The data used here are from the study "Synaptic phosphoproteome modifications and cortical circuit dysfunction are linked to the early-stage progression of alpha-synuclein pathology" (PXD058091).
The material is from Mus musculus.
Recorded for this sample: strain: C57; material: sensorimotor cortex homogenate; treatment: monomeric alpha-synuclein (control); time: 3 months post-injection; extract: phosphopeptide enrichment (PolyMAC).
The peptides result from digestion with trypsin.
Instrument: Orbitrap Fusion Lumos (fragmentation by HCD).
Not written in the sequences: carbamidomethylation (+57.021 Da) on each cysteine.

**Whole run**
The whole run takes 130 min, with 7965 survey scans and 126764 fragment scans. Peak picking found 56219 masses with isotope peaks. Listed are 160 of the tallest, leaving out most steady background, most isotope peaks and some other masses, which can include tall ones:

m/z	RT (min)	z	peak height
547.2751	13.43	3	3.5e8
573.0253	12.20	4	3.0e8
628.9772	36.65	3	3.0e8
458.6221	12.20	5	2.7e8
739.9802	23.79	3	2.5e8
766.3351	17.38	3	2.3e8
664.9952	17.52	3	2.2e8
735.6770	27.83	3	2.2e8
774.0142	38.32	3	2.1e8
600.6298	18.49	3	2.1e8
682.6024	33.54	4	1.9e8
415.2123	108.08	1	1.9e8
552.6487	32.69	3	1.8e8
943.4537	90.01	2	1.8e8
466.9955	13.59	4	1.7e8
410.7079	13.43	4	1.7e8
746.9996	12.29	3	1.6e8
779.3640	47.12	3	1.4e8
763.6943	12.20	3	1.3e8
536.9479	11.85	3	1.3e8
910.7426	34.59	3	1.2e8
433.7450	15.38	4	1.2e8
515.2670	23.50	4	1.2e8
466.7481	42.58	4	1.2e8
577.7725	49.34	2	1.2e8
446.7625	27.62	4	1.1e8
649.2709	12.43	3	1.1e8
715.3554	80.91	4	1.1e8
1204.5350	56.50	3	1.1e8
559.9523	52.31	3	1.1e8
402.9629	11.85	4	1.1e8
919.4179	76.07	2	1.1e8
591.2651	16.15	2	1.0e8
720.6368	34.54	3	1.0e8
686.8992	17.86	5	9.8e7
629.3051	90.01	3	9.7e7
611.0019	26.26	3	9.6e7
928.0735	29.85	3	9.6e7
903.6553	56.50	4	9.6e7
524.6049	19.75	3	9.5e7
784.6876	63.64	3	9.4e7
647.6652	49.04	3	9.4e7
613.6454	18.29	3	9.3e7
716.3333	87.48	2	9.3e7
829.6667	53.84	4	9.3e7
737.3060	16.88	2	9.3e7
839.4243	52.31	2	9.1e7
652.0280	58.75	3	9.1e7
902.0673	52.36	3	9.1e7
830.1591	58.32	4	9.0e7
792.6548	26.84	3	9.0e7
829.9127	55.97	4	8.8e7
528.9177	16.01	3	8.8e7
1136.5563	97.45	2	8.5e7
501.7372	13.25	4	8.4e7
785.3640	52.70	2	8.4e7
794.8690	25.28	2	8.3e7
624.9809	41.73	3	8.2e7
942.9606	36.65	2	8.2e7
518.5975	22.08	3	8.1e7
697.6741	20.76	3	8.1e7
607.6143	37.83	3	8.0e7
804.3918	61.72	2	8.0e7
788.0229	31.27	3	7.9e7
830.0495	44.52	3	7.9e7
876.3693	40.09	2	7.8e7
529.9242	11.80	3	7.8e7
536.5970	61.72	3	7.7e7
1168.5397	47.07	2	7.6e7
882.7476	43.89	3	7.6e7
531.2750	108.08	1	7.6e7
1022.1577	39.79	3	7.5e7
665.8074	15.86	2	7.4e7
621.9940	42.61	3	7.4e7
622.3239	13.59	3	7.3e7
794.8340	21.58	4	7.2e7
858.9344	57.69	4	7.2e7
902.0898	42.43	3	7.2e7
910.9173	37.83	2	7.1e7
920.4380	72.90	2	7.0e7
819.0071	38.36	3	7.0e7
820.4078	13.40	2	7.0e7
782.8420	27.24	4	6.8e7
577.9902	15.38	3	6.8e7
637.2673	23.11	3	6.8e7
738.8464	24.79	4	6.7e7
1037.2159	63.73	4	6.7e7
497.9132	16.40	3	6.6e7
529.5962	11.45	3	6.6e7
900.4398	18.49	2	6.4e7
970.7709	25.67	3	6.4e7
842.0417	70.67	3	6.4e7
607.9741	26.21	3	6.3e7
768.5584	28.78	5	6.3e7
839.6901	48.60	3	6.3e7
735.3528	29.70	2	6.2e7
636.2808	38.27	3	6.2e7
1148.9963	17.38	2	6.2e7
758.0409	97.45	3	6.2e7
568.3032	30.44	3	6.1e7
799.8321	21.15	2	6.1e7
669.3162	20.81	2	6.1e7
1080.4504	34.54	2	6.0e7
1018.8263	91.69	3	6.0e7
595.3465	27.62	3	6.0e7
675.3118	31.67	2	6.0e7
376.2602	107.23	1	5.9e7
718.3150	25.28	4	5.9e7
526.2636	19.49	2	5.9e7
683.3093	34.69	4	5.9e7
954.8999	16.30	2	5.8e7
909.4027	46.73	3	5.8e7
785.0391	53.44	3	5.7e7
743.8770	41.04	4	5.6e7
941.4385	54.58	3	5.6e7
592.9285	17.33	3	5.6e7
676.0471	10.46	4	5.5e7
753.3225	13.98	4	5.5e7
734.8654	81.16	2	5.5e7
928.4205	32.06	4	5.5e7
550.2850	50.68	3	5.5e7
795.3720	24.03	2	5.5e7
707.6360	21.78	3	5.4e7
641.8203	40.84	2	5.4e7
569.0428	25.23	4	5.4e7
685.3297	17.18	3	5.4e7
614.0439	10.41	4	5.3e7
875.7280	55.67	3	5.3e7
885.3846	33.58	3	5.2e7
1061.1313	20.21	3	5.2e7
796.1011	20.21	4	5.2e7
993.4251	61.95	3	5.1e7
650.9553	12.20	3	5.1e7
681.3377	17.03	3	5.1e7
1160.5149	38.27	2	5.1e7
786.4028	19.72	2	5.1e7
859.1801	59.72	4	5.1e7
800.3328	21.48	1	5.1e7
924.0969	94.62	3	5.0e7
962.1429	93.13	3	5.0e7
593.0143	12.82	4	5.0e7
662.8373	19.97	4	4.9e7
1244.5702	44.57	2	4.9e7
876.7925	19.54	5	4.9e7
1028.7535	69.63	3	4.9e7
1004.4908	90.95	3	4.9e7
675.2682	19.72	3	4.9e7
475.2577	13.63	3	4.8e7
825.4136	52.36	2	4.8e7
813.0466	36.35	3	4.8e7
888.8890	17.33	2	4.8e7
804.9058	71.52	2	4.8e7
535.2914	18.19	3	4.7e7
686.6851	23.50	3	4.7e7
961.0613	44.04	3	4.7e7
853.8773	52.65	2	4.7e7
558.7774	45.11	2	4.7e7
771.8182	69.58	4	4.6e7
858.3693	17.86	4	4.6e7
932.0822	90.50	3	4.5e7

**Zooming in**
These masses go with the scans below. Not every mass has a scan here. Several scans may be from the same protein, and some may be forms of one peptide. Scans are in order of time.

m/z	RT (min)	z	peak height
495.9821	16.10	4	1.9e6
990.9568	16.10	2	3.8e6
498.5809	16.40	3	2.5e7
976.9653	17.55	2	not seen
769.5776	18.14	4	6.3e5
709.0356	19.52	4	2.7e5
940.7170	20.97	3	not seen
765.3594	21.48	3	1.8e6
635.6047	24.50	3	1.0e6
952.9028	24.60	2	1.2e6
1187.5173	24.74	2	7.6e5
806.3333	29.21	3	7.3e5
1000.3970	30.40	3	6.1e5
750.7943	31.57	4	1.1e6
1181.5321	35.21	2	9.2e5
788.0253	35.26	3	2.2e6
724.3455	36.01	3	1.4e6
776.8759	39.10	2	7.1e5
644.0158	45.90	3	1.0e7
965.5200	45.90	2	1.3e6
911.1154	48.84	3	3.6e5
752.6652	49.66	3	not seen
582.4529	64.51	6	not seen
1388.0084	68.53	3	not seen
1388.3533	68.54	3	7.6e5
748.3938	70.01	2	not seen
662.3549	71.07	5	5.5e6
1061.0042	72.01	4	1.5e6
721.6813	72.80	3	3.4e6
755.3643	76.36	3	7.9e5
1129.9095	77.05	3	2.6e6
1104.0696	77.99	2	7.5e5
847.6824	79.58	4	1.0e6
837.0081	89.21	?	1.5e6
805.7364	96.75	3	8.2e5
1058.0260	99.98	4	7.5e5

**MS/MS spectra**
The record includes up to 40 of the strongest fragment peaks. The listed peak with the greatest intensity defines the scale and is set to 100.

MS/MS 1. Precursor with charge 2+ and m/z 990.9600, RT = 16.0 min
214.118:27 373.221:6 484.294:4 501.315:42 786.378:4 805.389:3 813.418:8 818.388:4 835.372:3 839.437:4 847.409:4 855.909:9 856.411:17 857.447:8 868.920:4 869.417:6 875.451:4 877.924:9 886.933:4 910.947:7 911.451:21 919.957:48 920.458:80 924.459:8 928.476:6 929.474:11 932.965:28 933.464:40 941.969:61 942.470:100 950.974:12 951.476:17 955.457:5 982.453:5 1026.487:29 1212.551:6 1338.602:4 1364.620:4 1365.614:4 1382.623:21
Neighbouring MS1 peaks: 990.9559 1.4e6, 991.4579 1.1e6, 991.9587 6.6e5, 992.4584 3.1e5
Peak labels:
ion	m/z
y4	501.315
b2	214.118
b8	911.451
b9	1026.487
b11	1212.551
y4-NH3	484.294
y8-H3PO4	857.447
b13-H3PO4	1382.623
b15-H3PO4 2+	818.388
b16-H3PO4 2+	868.920
precursor-H3PO4 2+	941.969
b16-H3PO4 2+ isotope	869.417
precursor-H3PO4 2+ isotope	942.470
Matches: {"VNVPEESRN[Deamidated]GETS[Phospho]PRTK": 0.75, "something unlisted": 0.25}

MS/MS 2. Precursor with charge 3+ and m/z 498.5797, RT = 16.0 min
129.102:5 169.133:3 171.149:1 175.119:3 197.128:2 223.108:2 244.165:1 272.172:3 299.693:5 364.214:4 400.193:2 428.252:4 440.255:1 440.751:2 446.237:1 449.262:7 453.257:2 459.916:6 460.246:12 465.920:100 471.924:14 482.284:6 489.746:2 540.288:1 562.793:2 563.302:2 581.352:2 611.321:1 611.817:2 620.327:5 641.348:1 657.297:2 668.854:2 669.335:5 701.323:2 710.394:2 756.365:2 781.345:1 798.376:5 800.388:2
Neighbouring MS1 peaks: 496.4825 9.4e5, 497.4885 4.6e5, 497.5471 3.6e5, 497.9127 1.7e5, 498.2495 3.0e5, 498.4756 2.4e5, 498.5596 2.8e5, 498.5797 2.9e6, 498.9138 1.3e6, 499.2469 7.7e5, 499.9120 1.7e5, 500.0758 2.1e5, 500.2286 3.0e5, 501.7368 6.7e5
Peak labels:
ion	m/z
y1	175.119
y2	272.172
y5 2+	299.693
y6 2+	364.214
y4-NH3	482.284
y5-NH3	581.352
y6-NH3	710.394
y10-H3PO4 2+	563.302
y11-H3PO4 2+	620.327
b4-H3PO4	453.257
b5-H3PO4	540.288
b6-H3PO4	669.335
b7-H3PO4	798.376
b10-H3PO4 2+	562.793
b11-H3PO4 2+	611.321
precursor-H3PO4 3+	465.920
Matches: {"RNLS[Phospho]SEEVARPR": 0.70, "RNLSS[Phospho]EEVARPR": 0.30}
Positional isomers that this scan does not fully resolve.

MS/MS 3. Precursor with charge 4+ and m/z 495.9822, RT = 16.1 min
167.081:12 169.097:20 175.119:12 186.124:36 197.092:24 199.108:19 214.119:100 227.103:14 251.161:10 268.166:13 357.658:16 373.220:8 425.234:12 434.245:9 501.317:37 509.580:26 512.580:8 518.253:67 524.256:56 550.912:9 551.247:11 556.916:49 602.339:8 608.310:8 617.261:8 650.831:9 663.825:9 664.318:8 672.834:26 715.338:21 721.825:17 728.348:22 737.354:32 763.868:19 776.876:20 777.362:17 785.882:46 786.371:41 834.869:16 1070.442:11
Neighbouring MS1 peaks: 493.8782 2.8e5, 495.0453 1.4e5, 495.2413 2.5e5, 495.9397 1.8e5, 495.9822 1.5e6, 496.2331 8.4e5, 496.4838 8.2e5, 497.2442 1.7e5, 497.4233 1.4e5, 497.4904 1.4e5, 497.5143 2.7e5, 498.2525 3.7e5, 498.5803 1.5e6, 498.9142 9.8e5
Peak labels: none made
Matches: unknown

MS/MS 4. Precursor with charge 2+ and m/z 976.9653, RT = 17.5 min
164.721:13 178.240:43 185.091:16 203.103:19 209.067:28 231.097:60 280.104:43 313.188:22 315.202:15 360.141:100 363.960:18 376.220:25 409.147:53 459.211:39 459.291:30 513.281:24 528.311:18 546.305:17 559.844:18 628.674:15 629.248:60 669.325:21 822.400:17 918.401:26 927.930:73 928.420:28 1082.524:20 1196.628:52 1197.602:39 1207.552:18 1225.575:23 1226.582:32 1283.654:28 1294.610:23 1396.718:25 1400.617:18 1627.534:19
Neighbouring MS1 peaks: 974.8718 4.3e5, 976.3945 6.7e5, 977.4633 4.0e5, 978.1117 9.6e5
Peak labels:
ion	m/z
y4	459.291
y10	1082.524
y12	1294.610
b2	231.097
b3	360.141
b4	459.211
b9	928.420
y5-H3PO4	528.311
y12-H3PO4	1196.628
y13-H3PO4	1283.654
y14-H3PO4	1396.718
a2	203.103
int(PSK)	313.188
Matches: {"TEEVLSPDGSPSKS[Phospho]PSKK": 0.85, "TEEVLSPDGSPS[Phospho]KSPSKK": 0.05}
Positional isomers that this scan does not fully resolve.

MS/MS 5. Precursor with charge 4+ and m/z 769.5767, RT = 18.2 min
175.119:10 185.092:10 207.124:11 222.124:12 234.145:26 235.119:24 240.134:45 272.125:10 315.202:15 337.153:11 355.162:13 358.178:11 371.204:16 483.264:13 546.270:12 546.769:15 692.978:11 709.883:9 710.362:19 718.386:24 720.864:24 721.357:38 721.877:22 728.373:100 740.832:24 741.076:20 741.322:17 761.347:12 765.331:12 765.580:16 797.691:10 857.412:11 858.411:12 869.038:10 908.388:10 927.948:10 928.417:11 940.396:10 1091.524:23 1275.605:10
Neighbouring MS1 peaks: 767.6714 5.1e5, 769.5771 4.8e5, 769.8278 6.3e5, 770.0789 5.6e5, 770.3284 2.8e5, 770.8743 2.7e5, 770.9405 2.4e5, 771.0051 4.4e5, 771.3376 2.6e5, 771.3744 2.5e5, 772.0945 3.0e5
Peak labels:
ion	m/z
y2	234.145
y3	371.204
y6	728.373
y7	857.412
y9	1091.524
y9 2+	546.270
y11	1275.605
y6-H2O	710.362
b2-H2O	240.134
b3-H2O	355.162
precursor-NH3 4+	765.331
int(PPY)	358.178
y9 2+ isotope	546.769
precursor-NH3 4+ isotope	765.580
y7 isotope	858.411
Matches: {"EKDTDSTGS[Phospho]PDRDGMQPSPHEPPYHSK": 0.35, "EKDTDS[Phospho]TGSPDRDGMQPSPHEPPYHSK": 0.10, "EKDTDST[Phospho]GSPDRDGMQPSPHEPPYHSK": 0.05, "something unlisted": 0.50}
Positional isomers that this scan does not fully resolve.

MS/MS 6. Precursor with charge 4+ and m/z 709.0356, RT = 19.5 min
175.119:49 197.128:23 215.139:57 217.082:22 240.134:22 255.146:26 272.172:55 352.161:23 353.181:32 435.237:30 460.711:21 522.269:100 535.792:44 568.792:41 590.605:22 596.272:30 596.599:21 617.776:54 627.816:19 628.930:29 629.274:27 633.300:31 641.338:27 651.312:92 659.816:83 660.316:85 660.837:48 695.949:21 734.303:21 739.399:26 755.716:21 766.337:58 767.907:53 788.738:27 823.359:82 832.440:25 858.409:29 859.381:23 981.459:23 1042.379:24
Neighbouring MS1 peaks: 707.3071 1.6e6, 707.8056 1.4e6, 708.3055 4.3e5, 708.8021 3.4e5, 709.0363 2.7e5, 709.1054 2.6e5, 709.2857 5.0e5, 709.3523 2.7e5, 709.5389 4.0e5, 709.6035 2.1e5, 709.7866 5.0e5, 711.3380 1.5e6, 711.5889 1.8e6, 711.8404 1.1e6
Peak labels:
ion	m/z
y1	175.119
y2	272.172
y3	435.237
y4	522.269
y5	651.312
y6	766.337
y7	823.359
y8 2+	460.711
b3	352.161
b9	981.459
y2-NH3	255.146
y5-H2O	633.300
Matches: {"VDHKDVGTEPRS[Phospho]DDDS[Phospho]PGDESYPR": 0.70, "VDHKDVGT[Phospho]EPRSDDDS[Phospho]PGDESYPR": 0.15, "VDHKDVGT[Phospho]EPRS[Phospho]DDDSPGDESYPR": 0.05}
Positional isomers that this scan does not fully resolve.

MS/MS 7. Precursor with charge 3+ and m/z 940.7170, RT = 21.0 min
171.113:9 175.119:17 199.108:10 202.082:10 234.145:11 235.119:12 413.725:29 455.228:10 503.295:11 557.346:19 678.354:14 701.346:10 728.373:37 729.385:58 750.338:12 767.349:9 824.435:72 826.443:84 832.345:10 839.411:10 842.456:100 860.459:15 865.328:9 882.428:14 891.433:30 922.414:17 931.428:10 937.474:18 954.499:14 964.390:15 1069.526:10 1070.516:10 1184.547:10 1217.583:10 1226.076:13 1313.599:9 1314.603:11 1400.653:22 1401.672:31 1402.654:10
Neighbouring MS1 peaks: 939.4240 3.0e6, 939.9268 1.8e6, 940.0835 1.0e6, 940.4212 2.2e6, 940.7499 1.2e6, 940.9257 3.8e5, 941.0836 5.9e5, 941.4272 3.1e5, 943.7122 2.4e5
Peak labels:
ion	m/z
y2	234.145
y6	728.373
y7-H2O	839.411
Matches: {"DTDSTGSPDRDGMQPS[Phospho]PHEPPYHSK isolated at M+2": 0.30, "DTDSTGSPDRDGMQ[Deamidated]PS[Phospho]PHEPPYHSK isolated at M+1": 0.10, "DTDS[Phospho]TGSPDRDGMQPSPHEPPYHSK isolated at M+2": 0.05, "DTDSTGS[Phospho]PDRDGMQPSPHEPPYHSK isolated at M+2": 0.05, "something unlisted": 0.50}

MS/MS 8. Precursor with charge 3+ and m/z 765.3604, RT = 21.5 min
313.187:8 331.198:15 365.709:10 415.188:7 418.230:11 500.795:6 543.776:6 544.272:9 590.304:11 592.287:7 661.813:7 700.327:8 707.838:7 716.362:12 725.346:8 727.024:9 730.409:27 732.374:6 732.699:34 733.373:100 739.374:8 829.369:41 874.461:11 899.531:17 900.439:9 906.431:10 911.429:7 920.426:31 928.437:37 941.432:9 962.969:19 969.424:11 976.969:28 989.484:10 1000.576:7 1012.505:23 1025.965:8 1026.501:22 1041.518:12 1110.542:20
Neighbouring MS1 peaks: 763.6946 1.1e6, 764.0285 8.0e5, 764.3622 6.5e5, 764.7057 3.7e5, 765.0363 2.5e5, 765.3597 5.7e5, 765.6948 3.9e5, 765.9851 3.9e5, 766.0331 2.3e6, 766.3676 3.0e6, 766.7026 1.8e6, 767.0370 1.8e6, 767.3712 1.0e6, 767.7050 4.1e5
Peak labels:
ion	m/z
y3	331.198
y4	418.230
y7	730.409
y7 2+	365.709
y9	874.461
y10	989.484
y11 2+	543.776
b6	700.327
b7	829.369
b7 2+	415.188
b8	928.437
b9	1041.518
y3-H2O	313.187
b10-H3PO4	1110.542
b12-H3PO4 2+	661.813
a8	900.439
precursor-H3PO4 3+	732.699
Matches: {"SPERTEEVLS[Phospho]PDGSPSKSPSK": 0.99}

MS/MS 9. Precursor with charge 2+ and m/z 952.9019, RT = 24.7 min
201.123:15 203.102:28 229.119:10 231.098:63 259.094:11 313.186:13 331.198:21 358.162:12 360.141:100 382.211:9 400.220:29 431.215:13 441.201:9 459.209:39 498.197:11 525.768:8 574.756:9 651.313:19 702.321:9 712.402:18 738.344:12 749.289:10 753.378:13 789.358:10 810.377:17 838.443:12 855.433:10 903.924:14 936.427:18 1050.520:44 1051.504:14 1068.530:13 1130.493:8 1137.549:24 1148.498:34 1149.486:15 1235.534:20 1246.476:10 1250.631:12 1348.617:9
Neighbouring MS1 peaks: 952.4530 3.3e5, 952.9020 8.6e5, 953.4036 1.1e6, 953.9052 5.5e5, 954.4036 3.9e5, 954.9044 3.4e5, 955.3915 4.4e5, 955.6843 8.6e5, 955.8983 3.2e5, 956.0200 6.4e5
Against scan 4, the neutral mass is about 48.13 Da lighter. Shared peaks include scan 4's b2, b3 and b4. Moved by the same mass: scan 4's y12 to 1246.476 (y11 here).
Peak labels:
ion	m/z
y3	331.198
y4	498.197
y7	810.377
y11	1246.476
b2	231.098
b3	360.141
b4	459.209
y3-H2O	313.186
y4-H3PO4	400.220
y7-H3PO4	712.402
y9-H3PO4	936.427
y11-H3PO4	1148.498
y11-H3PO4 2+	574.756
y12-H3PO4	1235.534
y13-H3PO4	1348.617
b4-H2O	441.201
a2	203.102
a4	431.215
int(LS)	201.123
int(EV)	229.119
int(EE)	259.094
int(EEV)	358.162
Matches: {"TEEVLSPDGS[Phospho]PSKS[Phospho]PSK": 0.90, "TEEVLSPDGS[Phospho]PSKSPS[Phospho]K": 0.05}
Positional isomers that this scan does not fully resolve.

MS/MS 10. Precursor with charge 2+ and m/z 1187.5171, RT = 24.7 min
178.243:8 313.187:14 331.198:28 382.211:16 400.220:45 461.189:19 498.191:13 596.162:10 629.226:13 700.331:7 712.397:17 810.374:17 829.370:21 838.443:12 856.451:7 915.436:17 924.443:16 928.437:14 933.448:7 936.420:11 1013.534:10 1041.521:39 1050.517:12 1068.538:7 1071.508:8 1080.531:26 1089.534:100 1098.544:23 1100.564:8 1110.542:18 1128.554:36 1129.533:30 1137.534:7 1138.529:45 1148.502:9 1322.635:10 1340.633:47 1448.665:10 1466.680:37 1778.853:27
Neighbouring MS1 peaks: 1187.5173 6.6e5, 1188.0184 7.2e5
Peak labels:
ion	m/z
y3	331.198
y4	498.191
y7	810.374
b6	700.331
b7	829.370
b8	928.437
b9	1041.521
b10	1128.554
b12	1340.633
y3-H2O	313.187
y4-H3PO4	400.220
y7-H3PO4	712.397
y9-H3PO4	936.420
y11-H3PO4	1148.502
b10-H2O	1110.542
b14-H3PO4	1466.680
b17-H3PO4	1778.853
a10	1100.564
precursor-H3PO4 2+	1138.529
Matches: {"SPERTEEVLSPDGS[Phospho]PSKS[Phospho]PSK": 0.50, "SPERTEEVLSPDGS[Phospho]PSKSPS[Phospho]K": 0.40}
Positional isomers that this scan does not fully resolve.

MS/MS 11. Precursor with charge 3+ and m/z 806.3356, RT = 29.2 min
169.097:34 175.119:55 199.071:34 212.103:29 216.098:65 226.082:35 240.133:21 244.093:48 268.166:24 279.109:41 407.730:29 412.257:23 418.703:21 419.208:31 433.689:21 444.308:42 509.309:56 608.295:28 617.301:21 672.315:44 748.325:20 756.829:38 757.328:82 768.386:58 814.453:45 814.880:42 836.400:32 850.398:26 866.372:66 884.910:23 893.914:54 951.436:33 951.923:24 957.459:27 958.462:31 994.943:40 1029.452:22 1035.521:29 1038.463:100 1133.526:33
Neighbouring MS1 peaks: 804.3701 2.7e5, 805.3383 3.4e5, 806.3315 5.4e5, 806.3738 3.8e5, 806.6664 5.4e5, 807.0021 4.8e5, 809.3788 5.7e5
Peak labels:
ion	m/z
y1	175.119
y3	444.308
y7	814.453
y7 2+	407.730
b2	244.093
y12-H3PO4 2+	672.315
y15-H3PO4 2+	814.880
y16-H3PO4 2+	850.398
y17-H3PO4 2+	893.914
y18-H3PO4 2+	951.436
y19-H3PO4 2+	994.943
y20-H3PO4 2+	1038.463
b2-H2O	226.082
a2	216.098
Matches: {"NESSDSALGDS[Phospho]ESEDTGPDIRR": 0.45, "NESSDSALGDSES[Phospho]EDTGPDIRR": 0.45}
Positional isomers that this scan does not fully resolve.

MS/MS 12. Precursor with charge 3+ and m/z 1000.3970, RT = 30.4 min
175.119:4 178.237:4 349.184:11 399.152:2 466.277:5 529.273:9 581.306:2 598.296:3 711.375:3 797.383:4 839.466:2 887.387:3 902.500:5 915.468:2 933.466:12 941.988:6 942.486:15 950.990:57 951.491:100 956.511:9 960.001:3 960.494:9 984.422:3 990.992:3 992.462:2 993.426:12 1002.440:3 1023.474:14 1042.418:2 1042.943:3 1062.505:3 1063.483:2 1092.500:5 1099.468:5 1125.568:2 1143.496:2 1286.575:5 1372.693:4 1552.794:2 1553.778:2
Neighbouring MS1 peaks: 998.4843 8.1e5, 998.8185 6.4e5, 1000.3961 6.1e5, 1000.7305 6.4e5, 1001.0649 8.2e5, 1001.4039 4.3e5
Peak labels:
ion	m/z
y1	175.119
y3	466.277
y4	581.306
y6	797.383
y8	1023.474
y18 2+	1042.418
y9-H3PO4	1092.500
y11-H3PO4	1286.575
y16-H3PO4 2+	887.387
y18-H3PO4 2+	993.426
y20-H3PO4 2+	1099.468
Matches: {"GLNGCDSPDPDADDSVGHS[Phospho]PESEDKYR": 0.90}

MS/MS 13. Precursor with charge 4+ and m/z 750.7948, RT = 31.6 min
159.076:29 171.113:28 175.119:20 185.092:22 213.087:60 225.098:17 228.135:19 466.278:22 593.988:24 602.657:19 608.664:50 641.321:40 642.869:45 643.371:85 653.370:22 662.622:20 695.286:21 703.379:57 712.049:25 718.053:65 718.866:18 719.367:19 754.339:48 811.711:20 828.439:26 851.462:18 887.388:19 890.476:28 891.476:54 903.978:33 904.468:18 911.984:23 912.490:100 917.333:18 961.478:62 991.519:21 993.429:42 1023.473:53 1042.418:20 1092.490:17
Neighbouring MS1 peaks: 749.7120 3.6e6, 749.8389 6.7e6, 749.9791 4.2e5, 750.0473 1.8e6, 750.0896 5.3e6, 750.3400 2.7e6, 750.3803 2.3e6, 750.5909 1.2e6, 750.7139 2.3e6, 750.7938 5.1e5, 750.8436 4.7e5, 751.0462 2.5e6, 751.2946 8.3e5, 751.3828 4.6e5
Against scan 12, the neutral mass is about 0.98 Da heavier. The peaks in common include scan 12's y1, y3, y8 and y18 2+.
Peak labels:
ion	m/z
y1	175.119
y3	466.278
y8	1023.473
y18 2+	1042.418
y18 3+	695.286
b2	171.113
b9	917.333
y9-H3PO4	1092.490
y16-H3PO4 2+	887.388
y18-H3PO4 2+	993.429
Matches: {"GLN[Deamidated]GCDSPDPDADDSVGHS[Phospho]PESEDKYR": 0.85, "something unlisted": 0.15}

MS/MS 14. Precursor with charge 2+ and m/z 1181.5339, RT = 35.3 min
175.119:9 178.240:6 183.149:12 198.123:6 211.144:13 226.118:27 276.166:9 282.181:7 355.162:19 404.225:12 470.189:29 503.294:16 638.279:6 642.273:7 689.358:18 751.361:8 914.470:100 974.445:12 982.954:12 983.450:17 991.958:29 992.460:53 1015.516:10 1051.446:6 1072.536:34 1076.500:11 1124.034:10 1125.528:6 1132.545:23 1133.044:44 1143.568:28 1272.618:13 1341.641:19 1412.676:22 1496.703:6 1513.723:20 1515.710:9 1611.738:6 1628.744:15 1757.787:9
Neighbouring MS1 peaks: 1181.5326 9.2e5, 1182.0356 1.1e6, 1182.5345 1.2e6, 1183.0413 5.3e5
Peak labels:
ion	m/z
y1	175.119
y2	276.166
y3	404.225
y4	503.294
y6	689.358
y8	914.470
y9	1015.516
y10	1072.536
y11	1143.568
y12	1272.618
b2	211.144
b3	282.181
b7	751.361
y13-H3PO4	1341.641
y14-H3PO4	1412.676
y15-H3PO4	1513.723
y16-H3PO4	1628.744
y17-H3PO4	1757.787
y19-H3PO4 2+	991.958
b10-H3PO4	992.460
a2	183.149
precursor-H3PO4 2+	1132.545
int(PQ-CO)	198.123
int(PQ)	226.118
int(PQE)	355.162
int(PQED)	470.189
int(PAPQED)	638.279
int(PQEDTA)	642.273
precursor-H3PO4 2+ isotope	1133.044
Matches: {"LPAPQEDTAS[Phospho]EAGTPQGEVQTR": 0.99}

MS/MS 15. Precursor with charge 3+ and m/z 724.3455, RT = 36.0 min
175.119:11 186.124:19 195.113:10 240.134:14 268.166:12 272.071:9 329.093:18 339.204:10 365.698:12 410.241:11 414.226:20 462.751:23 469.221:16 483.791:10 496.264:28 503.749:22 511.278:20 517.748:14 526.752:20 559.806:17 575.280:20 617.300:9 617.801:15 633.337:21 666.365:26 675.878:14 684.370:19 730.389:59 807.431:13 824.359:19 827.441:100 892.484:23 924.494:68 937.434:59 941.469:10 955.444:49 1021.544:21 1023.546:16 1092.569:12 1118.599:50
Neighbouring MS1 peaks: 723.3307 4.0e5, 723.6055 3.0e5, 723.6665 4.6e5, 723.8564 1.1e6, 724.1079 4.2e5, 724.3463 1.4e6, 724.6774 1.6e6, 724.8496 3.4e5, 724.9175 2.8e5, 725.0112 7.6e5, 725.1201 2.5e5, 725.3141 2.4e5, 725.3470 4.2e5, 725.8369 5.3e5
Peak labels:
ion	m/z
y1	175.119
y5	633.337
y6	730.389
y6 2+	365.698
y7	827.441
y7 2+	414.226
y8	924.494
y8 2+	462.751
y9	1021.544
y9 2+	511.278
y10	1118.599
y10 2+	559.806
y17 2+	941.469
y15-H3PO4 2+	807.431
y17-H3PO4 2+	892.484
b2-H2O	272.071
b3-H2O	329.093
b9-H3PO4	955.444
b10-H3PO4 2+	526.752
b11-H3PO4 2+	575.280
int(PP)	195.113
Matches: {"ECGLGQRAT[Phospho]PPPPPPPTYR": 0.99}

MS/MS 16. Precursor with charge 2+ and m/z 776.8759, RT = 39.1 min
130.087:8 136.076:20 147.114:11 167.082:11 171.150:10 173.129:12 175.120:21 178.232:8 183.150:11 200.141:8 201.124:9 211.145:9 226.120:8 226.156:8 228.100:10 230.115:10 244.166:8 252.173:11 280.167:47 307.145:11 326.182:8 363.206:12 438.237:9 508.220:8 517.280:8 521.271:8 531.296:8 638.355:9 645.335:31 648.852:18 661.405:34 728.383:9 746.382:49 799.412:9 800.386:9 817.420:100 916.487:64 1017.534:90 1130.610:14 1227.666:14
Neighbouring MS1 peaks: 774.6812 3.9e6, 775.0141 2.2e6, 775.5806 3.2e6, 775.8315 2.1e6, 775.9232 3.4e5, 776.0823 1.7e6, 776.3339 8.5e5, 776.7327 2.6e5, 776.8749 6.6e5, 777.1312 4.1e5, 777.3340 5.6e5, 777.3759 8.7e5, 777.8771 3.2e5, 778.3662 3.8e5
Peak labels:
ion	m/z
y1	175.120
y5	517.280
y7	645.335
y8	746.382
y9	817.420
y10	916.487
y11	1017.534
y12	1130.610
y13	1227.666
y3-NH3	326.182
y9-H2O	799.412
y9-NH3	800.386
y14-H3PO4 2+	648.852
b3-H3PO4	228.100
b5-H3PO4	438.237
b7-H3PO4	638.355
int(TV-CO)	173.129
int(PL-CO)	183.150
int(TV)	201.124
int(PL)	211.145
int(ATG)	230.115
Matches: {"TGS[Phospho]PLTVATGASSPAR": 0.95}

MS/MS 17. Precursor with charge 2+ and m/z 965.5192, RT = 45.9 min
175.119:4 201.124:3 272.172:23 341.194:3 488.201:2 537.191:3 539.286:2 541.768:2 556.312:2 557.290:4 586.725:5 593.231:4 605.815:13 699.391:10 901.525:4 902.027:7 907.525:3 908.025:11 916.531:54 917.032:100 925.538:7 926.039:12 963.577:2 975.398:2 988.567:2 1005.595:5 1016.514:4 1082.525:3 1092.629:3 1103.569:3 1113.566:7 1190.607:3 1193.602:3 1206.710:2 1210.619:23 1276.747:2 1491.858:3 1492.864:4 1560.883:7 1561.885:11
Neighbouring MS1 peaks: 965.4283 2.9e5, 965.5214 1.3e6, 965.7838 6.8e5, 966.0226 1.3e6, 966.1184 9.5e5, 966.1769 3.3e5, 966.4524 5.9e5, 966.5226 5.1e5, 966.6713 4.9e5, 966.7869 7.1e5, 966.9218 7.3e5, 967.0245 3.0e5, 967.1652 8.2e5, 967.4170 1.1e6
Peak labels:
ion	m/z
y1	175.119
y2	272.172
y9	1103.569
y10	1190.607
b6	556.312
b15	1491.858
y3-H3PO4	341.194
y9-H3PO4	1005.595
y10-H3PO4	1092.629
y12-H3PO4	1276.747
b6-NH3	539.286
b16-H3PO4	1560.883
precursor-H3PO4 2+	916.531
precursor-H3PO4 2+ isotope	917.032
b15 isotope	1492.864
b16-H3PO4 isotope	1561.885
Matches: {"ASIGNIALSPSPVRKS[Phospho]PR": 0.85, "something unlisted": 0.15}

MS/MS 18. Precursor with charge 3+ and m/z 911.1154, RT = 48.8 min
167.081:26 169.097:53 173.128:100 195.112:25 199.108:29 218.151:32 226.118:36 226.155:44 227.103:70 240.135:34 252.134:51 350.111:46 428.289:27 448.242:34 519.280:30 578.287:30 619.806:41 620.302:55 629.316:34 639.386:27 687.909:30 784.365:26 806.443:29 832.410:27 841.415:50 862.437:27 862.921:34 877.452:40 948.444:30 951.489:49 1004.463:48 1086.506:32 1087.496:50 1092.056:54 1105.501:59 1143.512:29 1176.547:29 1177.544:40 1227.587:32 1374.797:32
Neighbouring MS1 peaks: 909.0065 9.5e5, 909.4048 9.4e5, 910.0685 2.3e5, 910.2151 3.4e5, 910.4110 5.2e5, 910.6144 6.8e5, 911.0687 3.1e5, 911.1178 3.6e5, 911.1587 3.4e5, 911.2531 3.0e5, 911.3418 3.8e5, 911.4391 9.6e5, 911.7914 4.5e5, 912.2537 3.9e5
Peak labels:
ion	m/z
y2	218.151
y4	448.242
y5	519.280
y10	1004.463
y11	1105.501
y12	1176.547
y11-H2O	1087.496
y13-H2O 2+	629.316
a2	173.128
y12 isotope	1177.544
Matches: {"TVPATPPRTGS[Phospho]PLTVATGNDQAATEAK": 0.30, "TVPAT[Phospho]PPRTGSPLTVATGNDQAATEAK": 0.15, "T[Phospho]VPATPPRTGSPLTVATGNDQAATEAK": 0.10, "something unlisted": 0.45}
Positional isomers that this scan does not fully resolve.

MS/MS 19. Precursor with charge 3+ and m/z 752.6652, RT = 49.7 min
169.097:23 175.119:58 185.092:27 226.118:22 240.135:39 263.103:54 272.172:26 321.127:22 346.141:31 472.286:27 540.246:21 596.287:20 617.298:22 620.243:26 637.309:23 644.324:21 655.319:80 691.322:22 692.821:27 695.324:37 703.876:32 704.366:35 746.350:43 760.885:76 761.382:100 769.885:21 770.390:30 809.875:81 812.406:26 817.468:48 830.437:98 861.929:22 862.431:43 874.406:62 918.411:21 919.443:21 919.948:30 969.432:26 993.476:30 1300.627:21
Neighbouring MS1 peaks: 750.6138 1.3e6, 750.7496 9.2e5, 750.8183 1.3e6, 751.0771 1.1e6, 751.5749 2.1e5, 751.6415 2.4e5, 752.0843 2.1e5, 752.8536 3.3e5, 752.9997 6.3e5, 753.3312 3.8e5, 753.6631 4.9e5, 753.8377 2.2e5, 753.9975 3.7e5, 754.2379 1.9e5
Peak labels:
ion	m/z
y1	175.119
y4	472.286
y8	830.437
y13 2+	692.821
y15 2+	809.875
b2	321.127
y15-H3PO4 2+	760.885
y17-H3PO4 2+	861.929
y18-H3PO4 2+	919.443
b5-H2O	620.243
y15-H3PO4 2+ isotope	761.382
y17-H3PO4 2+ isotope	862.431
y18-H3PO4 2+ isotope	919.948
Matches: {"[Acetyl]-MFDTTPHSGRSS[Phospho]PSSSPSLR": 0.65, "[Acetyl]-MFDTTPHSGRS[Phospho]SPSSSPSLR": 0.10, "[Acetyl]-MFDTTPHS[Phospho]GRSSPSSSPSLR": 0.10, "something unlisted": 0.15}
Positional isomers that this scan does not fully resolve.

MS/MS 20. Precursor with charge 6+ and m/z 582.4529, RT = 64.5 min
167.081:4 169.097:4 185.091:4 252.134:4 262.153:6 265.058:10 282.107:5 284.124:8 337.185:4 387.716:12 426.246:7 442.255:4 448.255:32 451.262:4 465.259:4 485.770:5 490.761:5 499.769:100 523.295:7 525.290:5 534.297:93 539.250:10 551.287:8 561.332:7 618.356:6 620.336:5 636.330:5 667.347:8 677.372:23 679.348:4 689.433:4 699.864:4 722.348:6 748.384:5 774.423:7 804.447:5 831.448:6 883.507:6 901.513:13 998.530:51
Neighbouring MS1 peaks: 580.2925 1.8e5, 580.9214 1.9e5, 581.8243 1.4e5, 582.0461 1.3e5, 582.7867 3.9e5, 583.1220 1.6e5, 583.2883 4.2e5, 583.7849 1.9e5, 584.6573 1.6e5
Peak labels:
ion	m/z
y4	426.246
y5	523.295
y5 2+	262.153
y7	677.372
y8	774.423
y8 2+	387.716
y9	831.448
y16 2+	699.864
y17 2+	748.384
b6-H3PO4	636.330
Matches: {"EQVVT[Phospho]PPAASDIPADSPAPAPPGPTGSAGPPGPPGPR": 0.40, "EQVVTPPAASDIPADS[Phospho]PAPAPPGPTGSAGPPGPPGPR": 0.10, "EQVVTPPAAS[Phospho]DIPADSPAPAPPGPTGSAGPPGPPGPR": 0.05, "something unlisted": 0.45}
Positional isomers that this scan does not fully resolve.

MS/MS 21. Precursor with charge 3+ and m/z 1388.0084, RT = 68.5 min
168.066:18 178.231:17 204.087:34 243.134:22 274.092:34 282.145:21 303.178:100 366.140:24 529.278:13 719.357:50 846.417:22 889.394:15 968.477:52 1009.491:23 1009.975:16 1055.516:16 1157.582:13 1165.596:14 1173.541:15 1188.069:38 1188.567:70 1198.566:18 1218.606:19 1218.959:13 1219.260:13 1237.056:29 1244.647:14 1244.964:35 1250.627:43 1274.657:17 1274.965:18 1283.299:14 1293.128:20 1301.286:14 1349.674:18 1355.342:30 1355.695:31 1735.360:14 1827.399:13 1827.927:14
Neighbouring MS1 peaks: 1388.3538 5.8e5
Peak labels:
ion	m/z
y2	303.178
y9	968.477
y10	1055.516
y13 2+	719.357
y22 2+	1237.056
y33 2+	1735.360
y35 2+	1827.399
y37 3+	1283.299
b2	243.134
y19-H3PO4 2+	1009.491
y22-H3PO4 2+	1188.069
y24-H3PO4 2+	1293.128
int(PPS)	282.145
y22-H3PO4 2+ isotope	1188.567
Matches: {"LEAPPSPSLGSGLGSKPLPPYPTEPSS[Phospho]PERSPPSPATDQR isolated at M+1": 0.70, "LEAPPSPSLGSGLGSKPLPPYPT[Phospho]EPSSPERSPPSPATDQR isolated at M+1": 0.10, "LEAPPSPSLGSGLGSKPLPPYPTEPS[Phospho]SPERSPPSPATDQR isolated at M+1": 0.05}
Positional isomers that this scan does not fully resolve.

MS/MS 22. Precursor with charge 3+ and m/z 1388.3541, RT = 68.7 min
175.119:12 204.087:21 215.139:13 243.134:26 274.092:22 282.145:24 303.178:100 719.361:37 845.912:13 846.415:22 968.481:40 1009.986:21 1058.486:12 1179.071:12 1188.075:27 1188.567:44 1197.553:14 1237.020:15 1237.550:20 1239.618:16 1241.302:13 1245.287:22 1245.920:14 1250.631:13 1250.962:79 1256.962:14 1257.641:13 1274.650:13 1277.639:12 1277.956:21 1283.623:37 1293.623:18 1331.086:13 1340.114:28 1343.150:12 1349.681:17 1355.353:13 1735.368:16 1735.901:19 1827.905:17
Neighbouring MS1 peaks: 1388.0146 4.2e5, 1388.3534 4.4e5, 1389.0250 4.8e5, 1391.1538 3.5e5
Peak labels:
ion	m/z
y1	175.119
y2	303.178
y9	968.481
y13 2+	719.361
y19 2+	1058.486
y23 2+	1293.623
y33 2+	1735.368
b2	243.134
y16-H3PO4 2+	845.912
y22-H3PO4 2+	1188.075
a2	215.139
int(PPS)	282.145
y16-H3PO4 2+ isotope	846.415
y22-H3PO4 2+ isotope	1188.567
Matches: {"LEAPPSPSLGSGLGSKPLPPYPTEPSS[Phospho]PERSPPSPATDQR isolated at M+2": 0.75, "LEAPPSPSLGSGLGSKPLPPYPTEPS[Phospho]SPERSPPSPATDQR isolated at M+2": 0.10, "something unlisted": 0.15}
Positional isomers that this scan does not fully resolve.

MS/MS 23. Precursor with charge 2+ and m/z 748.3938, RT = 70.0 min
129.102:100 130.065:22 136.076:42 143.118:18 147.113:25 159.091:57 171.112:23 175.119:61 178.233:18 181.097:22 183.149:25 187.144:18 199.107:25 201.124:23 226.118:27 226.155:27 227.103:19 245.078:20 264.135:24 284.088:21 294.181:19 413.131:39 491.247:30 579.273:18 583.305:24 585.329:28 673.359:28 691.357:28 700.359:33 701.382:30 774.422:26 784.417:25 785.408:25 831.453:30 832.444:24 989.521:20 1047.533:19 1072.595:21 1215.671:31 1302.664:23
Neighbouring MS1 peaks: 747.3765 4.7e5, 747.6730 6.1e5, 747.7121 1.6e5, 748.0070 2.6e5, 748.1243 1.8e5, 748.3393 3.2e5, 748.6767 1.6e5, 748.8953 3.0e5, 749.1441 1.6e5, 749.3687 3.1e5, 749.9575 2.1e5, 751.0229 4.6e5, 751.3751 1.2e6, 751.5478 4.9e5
Peak labels:
ion	m/z
y1	175.119
y8	774.422
y9	831.453
y11	989.521
y16-NH3 2+	691.357
Matches: {"PPGPTGSAGPPGPPGPR": 0.55, "something unlisted": 0.45}

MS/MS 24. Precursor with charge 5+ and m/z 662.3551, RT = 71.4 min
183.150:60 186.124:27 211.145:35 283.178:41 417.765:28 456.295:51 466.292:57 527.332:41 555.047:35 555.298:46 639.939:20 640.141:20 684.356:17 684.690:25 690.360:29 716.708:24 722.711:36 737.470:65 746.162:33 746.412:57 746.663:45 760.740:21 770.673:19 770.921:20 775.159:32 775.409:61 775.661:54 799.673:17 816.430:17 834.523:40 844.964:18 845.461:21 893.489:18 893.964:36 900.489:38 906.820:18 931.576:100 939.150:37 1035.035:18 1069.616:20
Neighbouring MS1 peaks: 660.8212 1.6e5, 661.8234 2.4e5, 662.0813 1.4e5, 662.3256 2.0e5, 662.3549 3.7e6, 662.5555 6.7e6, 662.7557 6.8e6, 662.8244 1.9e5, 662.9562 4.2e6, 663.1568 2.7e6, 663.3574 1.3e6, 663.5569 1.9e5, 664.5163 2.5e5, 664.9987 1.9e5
Peak labels:
ion	m/z
y4	456.295
y5	527.332
y7	737.470
y8	834.523
y8 2+	417.765
y9	931.576
y9 2+	466.292
y27 3+	939.150
b2	211.145
b17 2+	844.964
b18 2+	893.489
b10-H2O	900.489
a2	183.150
int(GK)	186.124
int(PGK)	283.178
b17 2+ isotope	845.461
Matches: {"LPPGKPGVGDVSRPFSPPIHSSS[Phospho]PPPIAPLAR": 0.50, "LPPGKPGVGDVSRPFSPPIHS[Phospho]SSPPPIAPLAR": 0.30, "LPPGKPGVGDVSRPFSPPIHSS[Phospho]SPPPIAPLAR": 0.10}
Positional isomers that this scan does not fully resolve.

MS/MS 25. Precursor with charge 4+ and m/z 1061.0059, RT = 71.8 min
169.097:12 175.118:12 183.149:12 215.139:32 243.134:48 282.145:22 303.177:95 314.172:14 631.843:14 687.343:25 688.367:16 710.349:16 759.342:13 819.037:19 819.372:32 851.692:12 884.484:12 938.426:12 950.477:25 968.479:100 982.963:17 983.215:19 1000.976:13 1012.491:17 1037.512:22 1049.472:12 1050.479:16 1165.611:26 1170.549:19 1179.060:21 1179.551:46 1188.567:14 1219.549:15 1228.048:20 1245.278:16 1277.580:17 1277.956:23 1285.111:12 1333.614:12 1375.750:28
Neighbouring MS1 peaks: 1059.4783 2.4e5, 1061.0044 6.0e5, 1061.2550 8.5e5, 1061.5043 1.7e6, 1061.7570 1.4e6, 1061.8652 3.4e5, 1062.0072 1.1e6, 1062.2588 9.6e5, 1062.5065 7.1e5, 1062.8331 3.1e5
Peak labels:
ion	m/z
y1	175.118
y2	303.177
y6	687.343
y9	968.479
y13 2+	759.342
y22 3+	851.692
y36 3+	1277.580
y38 3+	1333.614
b2	243.134
b3	314.172
y9-H2O	950.477
y10-H3PO4	1037.512
y13-H3PO4 2+	710.349
y19-H3PO4 2+	1049.472
y22-H3PO4 2+	1228.048
b19-H2O 2+	884.484
a2	215.139
int(AP)	169.097
int(PPS)	282.145
Matches: {"LEAPPSPSLGSGLGSKPLPPYPTEPSS[Phospho]PERS[Phospho]PPSPATDQR": 0.40, "LEAPPSPSLGSGLGSKPLPPYPT[Phospho]EPSSPERS[Phospho]PPSPATDQR": 0.25, "LEAPPSPSLGSGLGSKPLPPYPTEPS[Phospho]SPERS[Phospho]PPSPATDQR": 0.10, "LEAPPSPSLGSGLGSKPLPPYPTEPSS[Phospho]PERSPPS[Phospho]PATDQR": 0.05, "something unlisted": 0.20}
Positional isomers that this scan does not fully resolve.

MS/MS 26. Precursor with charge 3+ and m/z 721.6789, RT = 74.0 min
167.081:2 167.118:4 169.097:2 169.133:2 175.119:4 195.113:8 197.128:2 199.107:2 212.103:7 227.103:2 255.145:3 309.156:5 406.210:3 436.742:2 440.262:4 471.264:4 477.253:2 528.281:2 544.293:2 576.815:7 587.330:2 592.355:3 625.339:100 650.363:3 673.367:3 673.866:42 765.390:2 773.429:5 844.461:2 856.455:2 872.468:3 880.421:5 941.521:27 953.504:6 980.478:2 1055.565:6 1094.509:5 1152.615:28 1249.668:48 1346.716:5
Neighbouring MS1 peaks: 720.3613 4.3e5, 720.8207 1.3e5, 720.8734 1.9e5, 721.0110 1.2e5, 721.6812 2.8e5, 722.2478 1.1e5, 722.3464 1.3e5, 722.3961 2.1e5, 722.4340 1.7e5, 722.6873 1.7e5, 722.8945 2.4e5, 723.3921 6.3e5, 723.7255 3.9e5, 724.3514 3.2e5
Peak labels: none made
Matches: no reliable match

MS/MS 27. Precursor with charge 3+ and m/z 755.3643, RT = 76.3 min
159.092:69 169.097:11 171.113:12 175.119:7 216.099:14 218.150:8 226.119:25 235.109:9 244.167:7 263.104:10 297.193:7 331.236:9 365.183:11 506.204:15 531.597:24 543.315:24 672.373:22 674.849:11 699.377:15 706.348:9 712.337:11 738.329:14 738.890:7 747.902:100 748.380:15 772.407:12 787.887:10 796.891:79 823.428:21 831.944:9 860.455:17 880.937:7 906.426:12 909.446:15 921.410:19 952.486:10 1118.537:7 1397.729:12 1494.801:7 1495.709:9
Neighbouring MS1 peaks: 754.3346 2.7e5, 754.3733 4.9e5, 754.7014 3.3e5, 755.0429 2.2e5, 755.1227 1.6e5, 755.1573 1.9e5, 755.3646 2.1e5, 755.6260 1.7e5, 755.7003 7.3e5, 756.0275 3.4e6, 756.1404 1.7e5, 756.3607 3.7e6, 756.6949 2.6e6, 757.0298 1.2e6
Peak labels:
ion	m/z
y2	244.167
y6	712.337
y12 2+	738.329
b2	171.113
Matches: {"VAEQTFIKDDYLETLSS[Phospho]PK": 0.35, "VAEQTFIKDDYLETLS[Phospho]SPK": 0.10, "VAEQTFIKDDYLET[Phospho]LSSPK": 0.10, "VAEQTFIKDDY[Phospho]LETLSSPK": 0.05, "something unlisted": 0.40}
Positional isomers that this scan does not fully resolve.

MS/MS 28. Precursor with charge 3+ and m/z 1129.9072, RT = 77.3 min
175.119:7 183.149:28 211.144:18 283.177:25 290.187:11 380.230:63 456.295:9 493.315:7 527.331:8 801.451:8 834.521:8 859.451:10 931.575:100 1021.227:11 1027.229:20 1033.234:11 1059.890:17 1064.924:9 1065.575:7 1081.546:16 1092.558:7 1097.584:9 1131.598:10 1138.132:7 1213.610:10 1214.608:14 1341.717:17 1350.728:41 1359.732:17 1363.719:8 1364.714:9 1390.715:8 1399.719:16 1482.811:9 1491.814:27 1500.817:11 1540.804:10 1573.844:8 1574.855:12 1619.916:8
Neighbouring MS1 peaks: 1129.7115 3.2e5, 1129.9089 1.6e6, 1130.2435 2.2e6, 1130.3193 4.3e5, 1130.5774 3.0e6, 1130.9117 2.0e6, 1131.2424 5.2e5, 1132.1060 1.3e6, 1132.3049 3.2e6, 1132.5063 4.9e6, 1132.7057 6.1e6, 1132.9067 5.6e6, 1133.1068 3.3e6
Peak labels:
ion	m/z
y1	175.119
y4	456.295
y5	527.331
y8	834.521
y9	931.575
b2	211.144
b5	493.315
y10-NH3	1081.546
b3-H2O	290.187
b16-H3PO4	1573.844
a2	183.149
int(PGK)	283.177
int(PPGK)	380.230
b16-H3PO4 isotope	1574.855
Matches: {"LPPGKPGVGDVSRPFS[Phospho]PPIHSSS[Phospho]PPPIAPLAR": 0.25, "LPPGKPGVGDVSRPFSPPIHS[Phospho]SS[Phospho]PPPIAPLAR": 0.20, "LPPGKPGVGDVSRPFSPPIHSS[Phospho]S[Phospho]PPPIAPLAR": 0.15, "LPPGKPGVGDVS[Phospho]RPFSPPIHSSS[Phospho]PPPIAPLAR": 0.10, "something unlisted": 0.30}
Positional isomers that this scan does not fully resolve.

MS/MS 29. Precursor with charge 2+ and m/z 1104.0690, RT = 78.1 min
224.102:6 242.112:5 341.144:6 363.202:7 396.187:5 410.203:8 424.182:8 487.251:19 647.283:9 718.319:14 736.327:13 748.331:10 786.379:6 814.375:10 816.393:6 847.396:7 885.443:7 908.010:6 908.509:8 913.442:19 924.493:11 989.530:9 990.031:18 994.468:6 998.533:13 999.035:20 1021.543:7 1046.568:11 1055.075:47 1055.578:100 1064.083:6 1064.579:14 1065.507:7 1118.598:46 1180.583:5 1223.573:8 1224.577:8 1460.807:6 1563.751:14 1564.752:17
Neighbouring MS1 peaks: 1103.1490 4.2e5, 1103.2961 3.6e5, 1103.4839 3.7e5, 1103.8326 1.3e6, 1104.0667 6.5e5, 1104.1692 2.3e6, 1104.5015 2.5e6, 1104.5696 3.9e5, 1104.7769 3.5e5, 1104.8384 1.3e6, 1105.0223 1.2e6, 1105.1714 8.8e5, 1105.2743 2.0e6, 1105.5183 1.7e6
Peak labels:
ion	m/z
y14	1460.807
y17 2+	908.010
b11-H2O	1065.507
b20-H3PO4 2+	989.530
precursor-H3PO4 2+	1055.075
y17 2+ isotope	908.509
b20-H3PO4 2+ isotope	990.031
precursor-H3PO4 2+ isotope	1055.578
Matches: {"GPAS[Phospho]PTRPAAPRPTEAPLLDL": 0.55, "GPASPT[Phospho]RPAAPRPTEAPLLDL": 0.05, "something unlisted": 0.40}
Positional isomers that this scan does not fully resolve.

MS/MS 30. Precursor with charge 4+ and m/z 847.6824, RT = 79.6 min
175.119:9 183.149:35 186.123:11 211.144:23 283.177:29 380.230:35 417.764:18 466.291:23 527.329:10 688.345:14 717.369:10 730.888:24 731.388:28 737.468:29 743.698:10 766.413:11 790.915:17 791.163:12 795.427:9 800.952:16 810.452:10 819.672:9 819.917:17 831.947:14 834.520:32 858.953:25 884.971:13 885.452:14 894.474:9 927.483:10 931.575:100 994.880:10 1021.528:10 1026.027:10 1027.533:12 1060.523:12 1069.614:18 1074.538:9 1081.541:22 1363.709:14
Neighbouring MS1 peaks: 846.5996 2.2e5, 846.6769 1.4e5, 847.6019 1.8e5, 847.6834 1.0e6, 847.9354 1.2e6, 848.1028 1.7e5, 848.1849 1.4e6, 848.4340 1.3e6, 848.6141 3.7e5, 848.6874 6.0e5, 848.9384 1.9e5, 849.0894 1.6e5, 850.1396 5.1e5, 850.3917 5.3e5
Peak labels:
ion	m/z
y1	175.119
y5	527.329
y7	737.468
y8	834.520
y8 2+	417.764
y9	931.575
y9 2+	466.291
y16 2+	858.953
b2	211.144
y10-NH3	1081.541
a2	183.149
int(GK)	186.123
int(PGK)	283.177
int(PPGK)	380.230
Matches: {"LPPGKPGVGDVSRPFS[Phospho]PPIHSSS[Phospho]PPPIAPLAR": 0.30, "LPPGKPGVGDVSRPFS[Phospho]PPIHS[Phospho]SSPPPIAPLAR": 0.10, "LPPGKPGVGDVS[Phospho]RPFSPPIHSSS[Phospho]PPPIAPLAR": 0.10, "something unlisted": 0.50}
Positional isomers that this scan does not fully resolve.

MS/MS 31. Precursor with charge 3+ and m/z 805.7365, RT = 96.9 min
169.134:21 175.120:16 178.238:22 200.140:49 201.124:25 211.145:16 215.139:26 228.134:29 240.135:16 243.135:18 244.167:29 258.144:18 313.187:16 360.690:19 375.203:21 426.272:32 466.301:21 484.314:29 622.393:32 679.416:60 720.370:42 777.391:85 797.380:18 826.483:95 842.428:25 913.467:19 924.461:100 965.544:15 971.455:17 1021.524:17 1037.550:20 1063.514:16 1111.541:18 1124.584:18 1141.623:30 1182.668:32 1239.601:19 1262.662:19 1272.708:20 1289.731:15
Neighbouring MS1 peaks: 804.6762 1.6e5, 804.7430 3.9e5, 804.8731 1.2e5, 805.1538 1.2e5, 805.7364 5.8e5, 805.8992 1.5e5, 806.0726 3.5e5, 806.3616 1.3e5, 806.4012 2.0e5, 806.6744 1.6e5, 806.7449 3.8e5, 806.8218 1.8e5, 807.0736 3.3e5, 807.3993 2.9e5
Peak labels:
ion	m/z
y2	244.167
y6	720.370
y6 2+	360.690
y7	777.391
y8	924.461
y9	1037.550
y10	1124.584
y11	1239.601
b2	243.135
b4	484.314
b9	1063.514
y3-H3PO4	313.187
y4-H3PO4	426.272
y6-H3PO4	622.393
y7-H3PO4	679.416
y8-H3PO4	826.483
y11-H3PO4	1141.623
b4-H2O	466.301
b9-H3PO4	965.544
a2	215.139
int(IS)	201.124
int(LP)	211.145
int(EK-H2O)	240.135
int(EK)	258.144
Matches: {"IEKLPS[Phospho]ISDLDSIFGPVLS[Phospho]PK": 0.60, "IEKLPSIS[Phospho]DLDSIFGPVLS[Phospho]PK": 0.40}
Positional isomers that this scan does not fully resolve.

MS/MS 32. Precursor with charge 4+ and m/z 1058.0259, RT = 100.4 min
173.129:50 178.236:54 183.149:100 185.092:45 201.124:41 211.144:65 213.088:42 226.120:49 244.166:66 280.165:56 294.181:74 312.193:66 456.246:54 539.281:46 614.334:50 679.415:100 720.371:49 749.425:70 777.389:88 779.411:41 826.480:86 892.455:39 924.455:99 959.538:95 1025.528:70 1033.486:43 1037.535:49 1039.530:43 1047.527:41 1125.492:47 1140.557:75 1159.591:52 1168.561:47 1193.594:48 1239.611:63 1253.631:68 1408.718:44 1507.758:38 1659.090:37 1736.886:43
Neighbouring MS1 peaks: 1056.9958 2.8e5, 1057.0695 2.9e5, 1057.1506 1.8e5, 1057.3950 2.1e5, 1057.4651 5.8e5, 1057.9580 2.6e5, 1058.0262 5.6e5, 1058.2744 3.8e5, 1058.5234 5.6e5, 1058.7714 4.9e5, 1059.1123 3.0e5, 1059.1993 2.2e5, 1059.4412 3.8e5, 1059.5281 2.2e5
Peak labels:
ion	m/z
y2	244.166
y6	720.371
y7	777.389
y8	924.455
y9	1037.535
y11	1239.611
b5	456.246
y7-H3PO4	679.415
y8-H3PO4	826.480
b6-H2O	539.281
int(PLT-H2O)	294.181
int(PLT)	312.193
Matches: {"TGSPLTVATGNDQAATEAKIEKLPS[Phospho]ISDLDSIFGPVLS[Phospho]PK isolated at M+1": 0.15, "TGSPLTVATGNDQAATEAKIEKLPSIS[Phospho]DLDSIFGPVLS[Phospho]PK isolated at M+1": 0.10, "TGSPLTVAT[Phospho]GNDQAATEAKIEKLPSISDLDSIFGPVLS[Phospho]PK isolated at M+1": 0.10, "TGSPLTVATGNDQAAT[Phospho]EAKIEKLPSISDLDSIFGPVLS[Phospho]PK isolated at M+1": 0.05, "something unlisted": 0.60}
Positional isomers that this scan does not fully resolve.

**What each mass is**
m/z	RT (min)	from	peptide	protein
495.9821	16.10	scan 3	unlabelled	-
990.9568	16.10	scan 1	VNVPEESRN[Deamidated]GETS[Phospho]PRTK (uncertain)	Add3, if the peptide is right
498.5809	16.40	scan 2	RNLS[Phospho]SEEVARPR (site uncertain)	Sgip1
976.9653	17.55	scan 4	TEEVLSPDGSPSKS[Phospho]PSKK (site uncertain)	Add3
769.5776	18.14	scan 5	EKDTDSTGS[Phospho]PDRDGMQPSPHEPPYHSK (only a guess)	Sgip1, if the peptide is right
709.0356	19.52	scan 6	VDHKDVGTEPRS[Phospho]DDDS[Phospho]PGDESYPR (site uncertain)	Lyst
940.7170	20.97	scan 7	DTDSTGSPDRDGMQPS[Phospho]PHEPPYHSK isolated at M+2 (only a guess)	Sgip1, if the peptide is right
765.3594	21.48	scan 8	SPERTEEVLS[Phospho]PDGSPSKSPSK	Add3
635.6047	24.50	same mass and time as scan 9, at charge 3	TEEVLSPDGS[Phospho]PSKS[Phospho]PSK (site uncertain)	Add3
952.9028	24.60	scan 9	TEEVLSPDGS[Phospho]PSKS[Phospho]PSK (site uncertain)	Add3
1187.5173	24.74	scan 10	SPERTEEVLSPDGS[Phospho]PSKS[Phospho]PSK (site uncertain)	Add3
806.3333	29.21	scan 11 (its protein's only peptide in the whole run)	NESSDSALGDS[Phospho]ESEDTGPDIRR (site uncertain)	Fnip1 (rests on one peptide)
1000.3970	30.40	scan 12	GLNGCDSPDPDADDSVGHS[Phospho]PESEDKYR	Mef2c
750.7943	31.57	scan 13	GLN[Deamidated]GCDSPDPDADDSVGHS[Phospho]PESEDKYR	Mef2c
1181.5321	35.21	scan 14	LPAPQEDTAS[Phospho]EAGTPQGEVQTR	Raly
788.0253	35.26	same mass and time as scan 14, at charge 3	LPAPQEDTAS[Phospho]EAGTPQGEVQTR	Raly
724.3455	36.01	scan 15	ECGLGQRAT[Phospho]PPPPPPPTYR	Sgip1
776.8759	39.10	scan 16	TGS[Phospho]PLTVATGASSPAR	a variant or close relative of Sgip1
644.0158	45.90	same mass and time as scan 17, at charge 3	ASIGNIALSPSPVRKS[Phospho]PR	Sgip1
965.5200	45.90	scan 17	ASIGNIALSPSPVRKS[Phospho]PR	Sgip1
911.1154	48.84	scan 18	TVPATPPRTGS[Phospho]PLTVATGNDQAATEAK (only a guess)	Sgip1, if the peptide is right
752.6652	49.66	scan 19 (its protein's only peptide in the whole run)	[Acetyl]-MFDTTPHSGRSS[Phospho]PSSSPSLR (site uncertain)	Gramd1a (rests on one peptide)
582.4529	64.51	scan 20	EQVVT[Phospho]PPAASDIPADSPAPAPPGPTGSAGPPGPPGPR (only a guess)	Sgip1, if the peptide is right
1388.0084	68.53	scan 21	LEAPPSPSLGSGLGSKPLPPYPTEPSS[Phospho]PERSPPSPATDQR isolated at M+1 (site uncertain)	Carmil2
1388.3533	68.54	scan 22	LEAPPSPSLGSGLGSKPLPPYPTEPSS[Phospho]PERSPPSPATDQR isolated at M+2 (site uncertain)	Carmil2
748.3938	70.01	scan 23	PPGPTGSAGPPGPPGPR (uncertain)	Sgip1, if the peptide is right
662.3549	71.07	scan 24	LPPGKPGVGDVSRPFSPPIHSSS[Phospho]PPPIAPLAR (site uncertain)	Sgip1
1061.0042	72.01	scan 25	LEAPPSPSLGSGLGSKPLPPYPTEPSS[Phospho]PERS[Phospho]PPSPATDQR (only a guess)	Carmil2, if the peptide is right
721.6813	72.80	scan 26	unlabelled	-
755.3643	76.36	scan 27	VAEQTFIKDDYLETLSS[Phospho]PK (only a guess)	Sgip1, if the peptide is right
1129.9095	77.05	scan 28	LPPGKPGVGDVSRPFS[Phospho]PPIHSSS[Phospho]PPPIAPLAR (only a guess)	Sgip1, if the peptide is right
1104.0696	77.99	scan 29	GPAS[Phospho]PTRPAAPRPTEAPLLDL (uncertain)	Dnm1, if the peptide is right
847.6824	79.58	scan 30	LPPGKPGVGDVSRPFS[Phospho]PPIHSSS[Phospho]PPPIAPLAR (only a guess)	Sgip1, if the peptide is right
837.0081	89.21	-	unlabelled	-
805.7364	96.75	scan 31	IEKLPS[Phospho]ISDLDSIFGPVLS[Phospho]PK (site uncertain)	Sgip1
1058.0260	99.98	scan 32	TGSPLTVATGNDQAATEAKIEKLPS[Phospho]ISDLDSIFGPVLS[Phospho]PK isolated at M+1 (only a guess)	Sgip1, if the peptide is right

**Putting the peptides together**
- Scans 2, 15, 16, 17, 24 and 31: 6 peptides of SH3-containing GRB2-like protein 3-interacting protein 1 (Sgip1, Q8VD37) or of its close relatives. Scans 5, 7, 18, 20, 23, 27, 28, 30 and 32 may belong here too.
- Scans 4, 8, 9 and 10: 3 peptides of Gamma-adducin (Add3, Q9QYB5). These scans cover residues 664-685 of its 706 residues. Scan 1 may belong here too.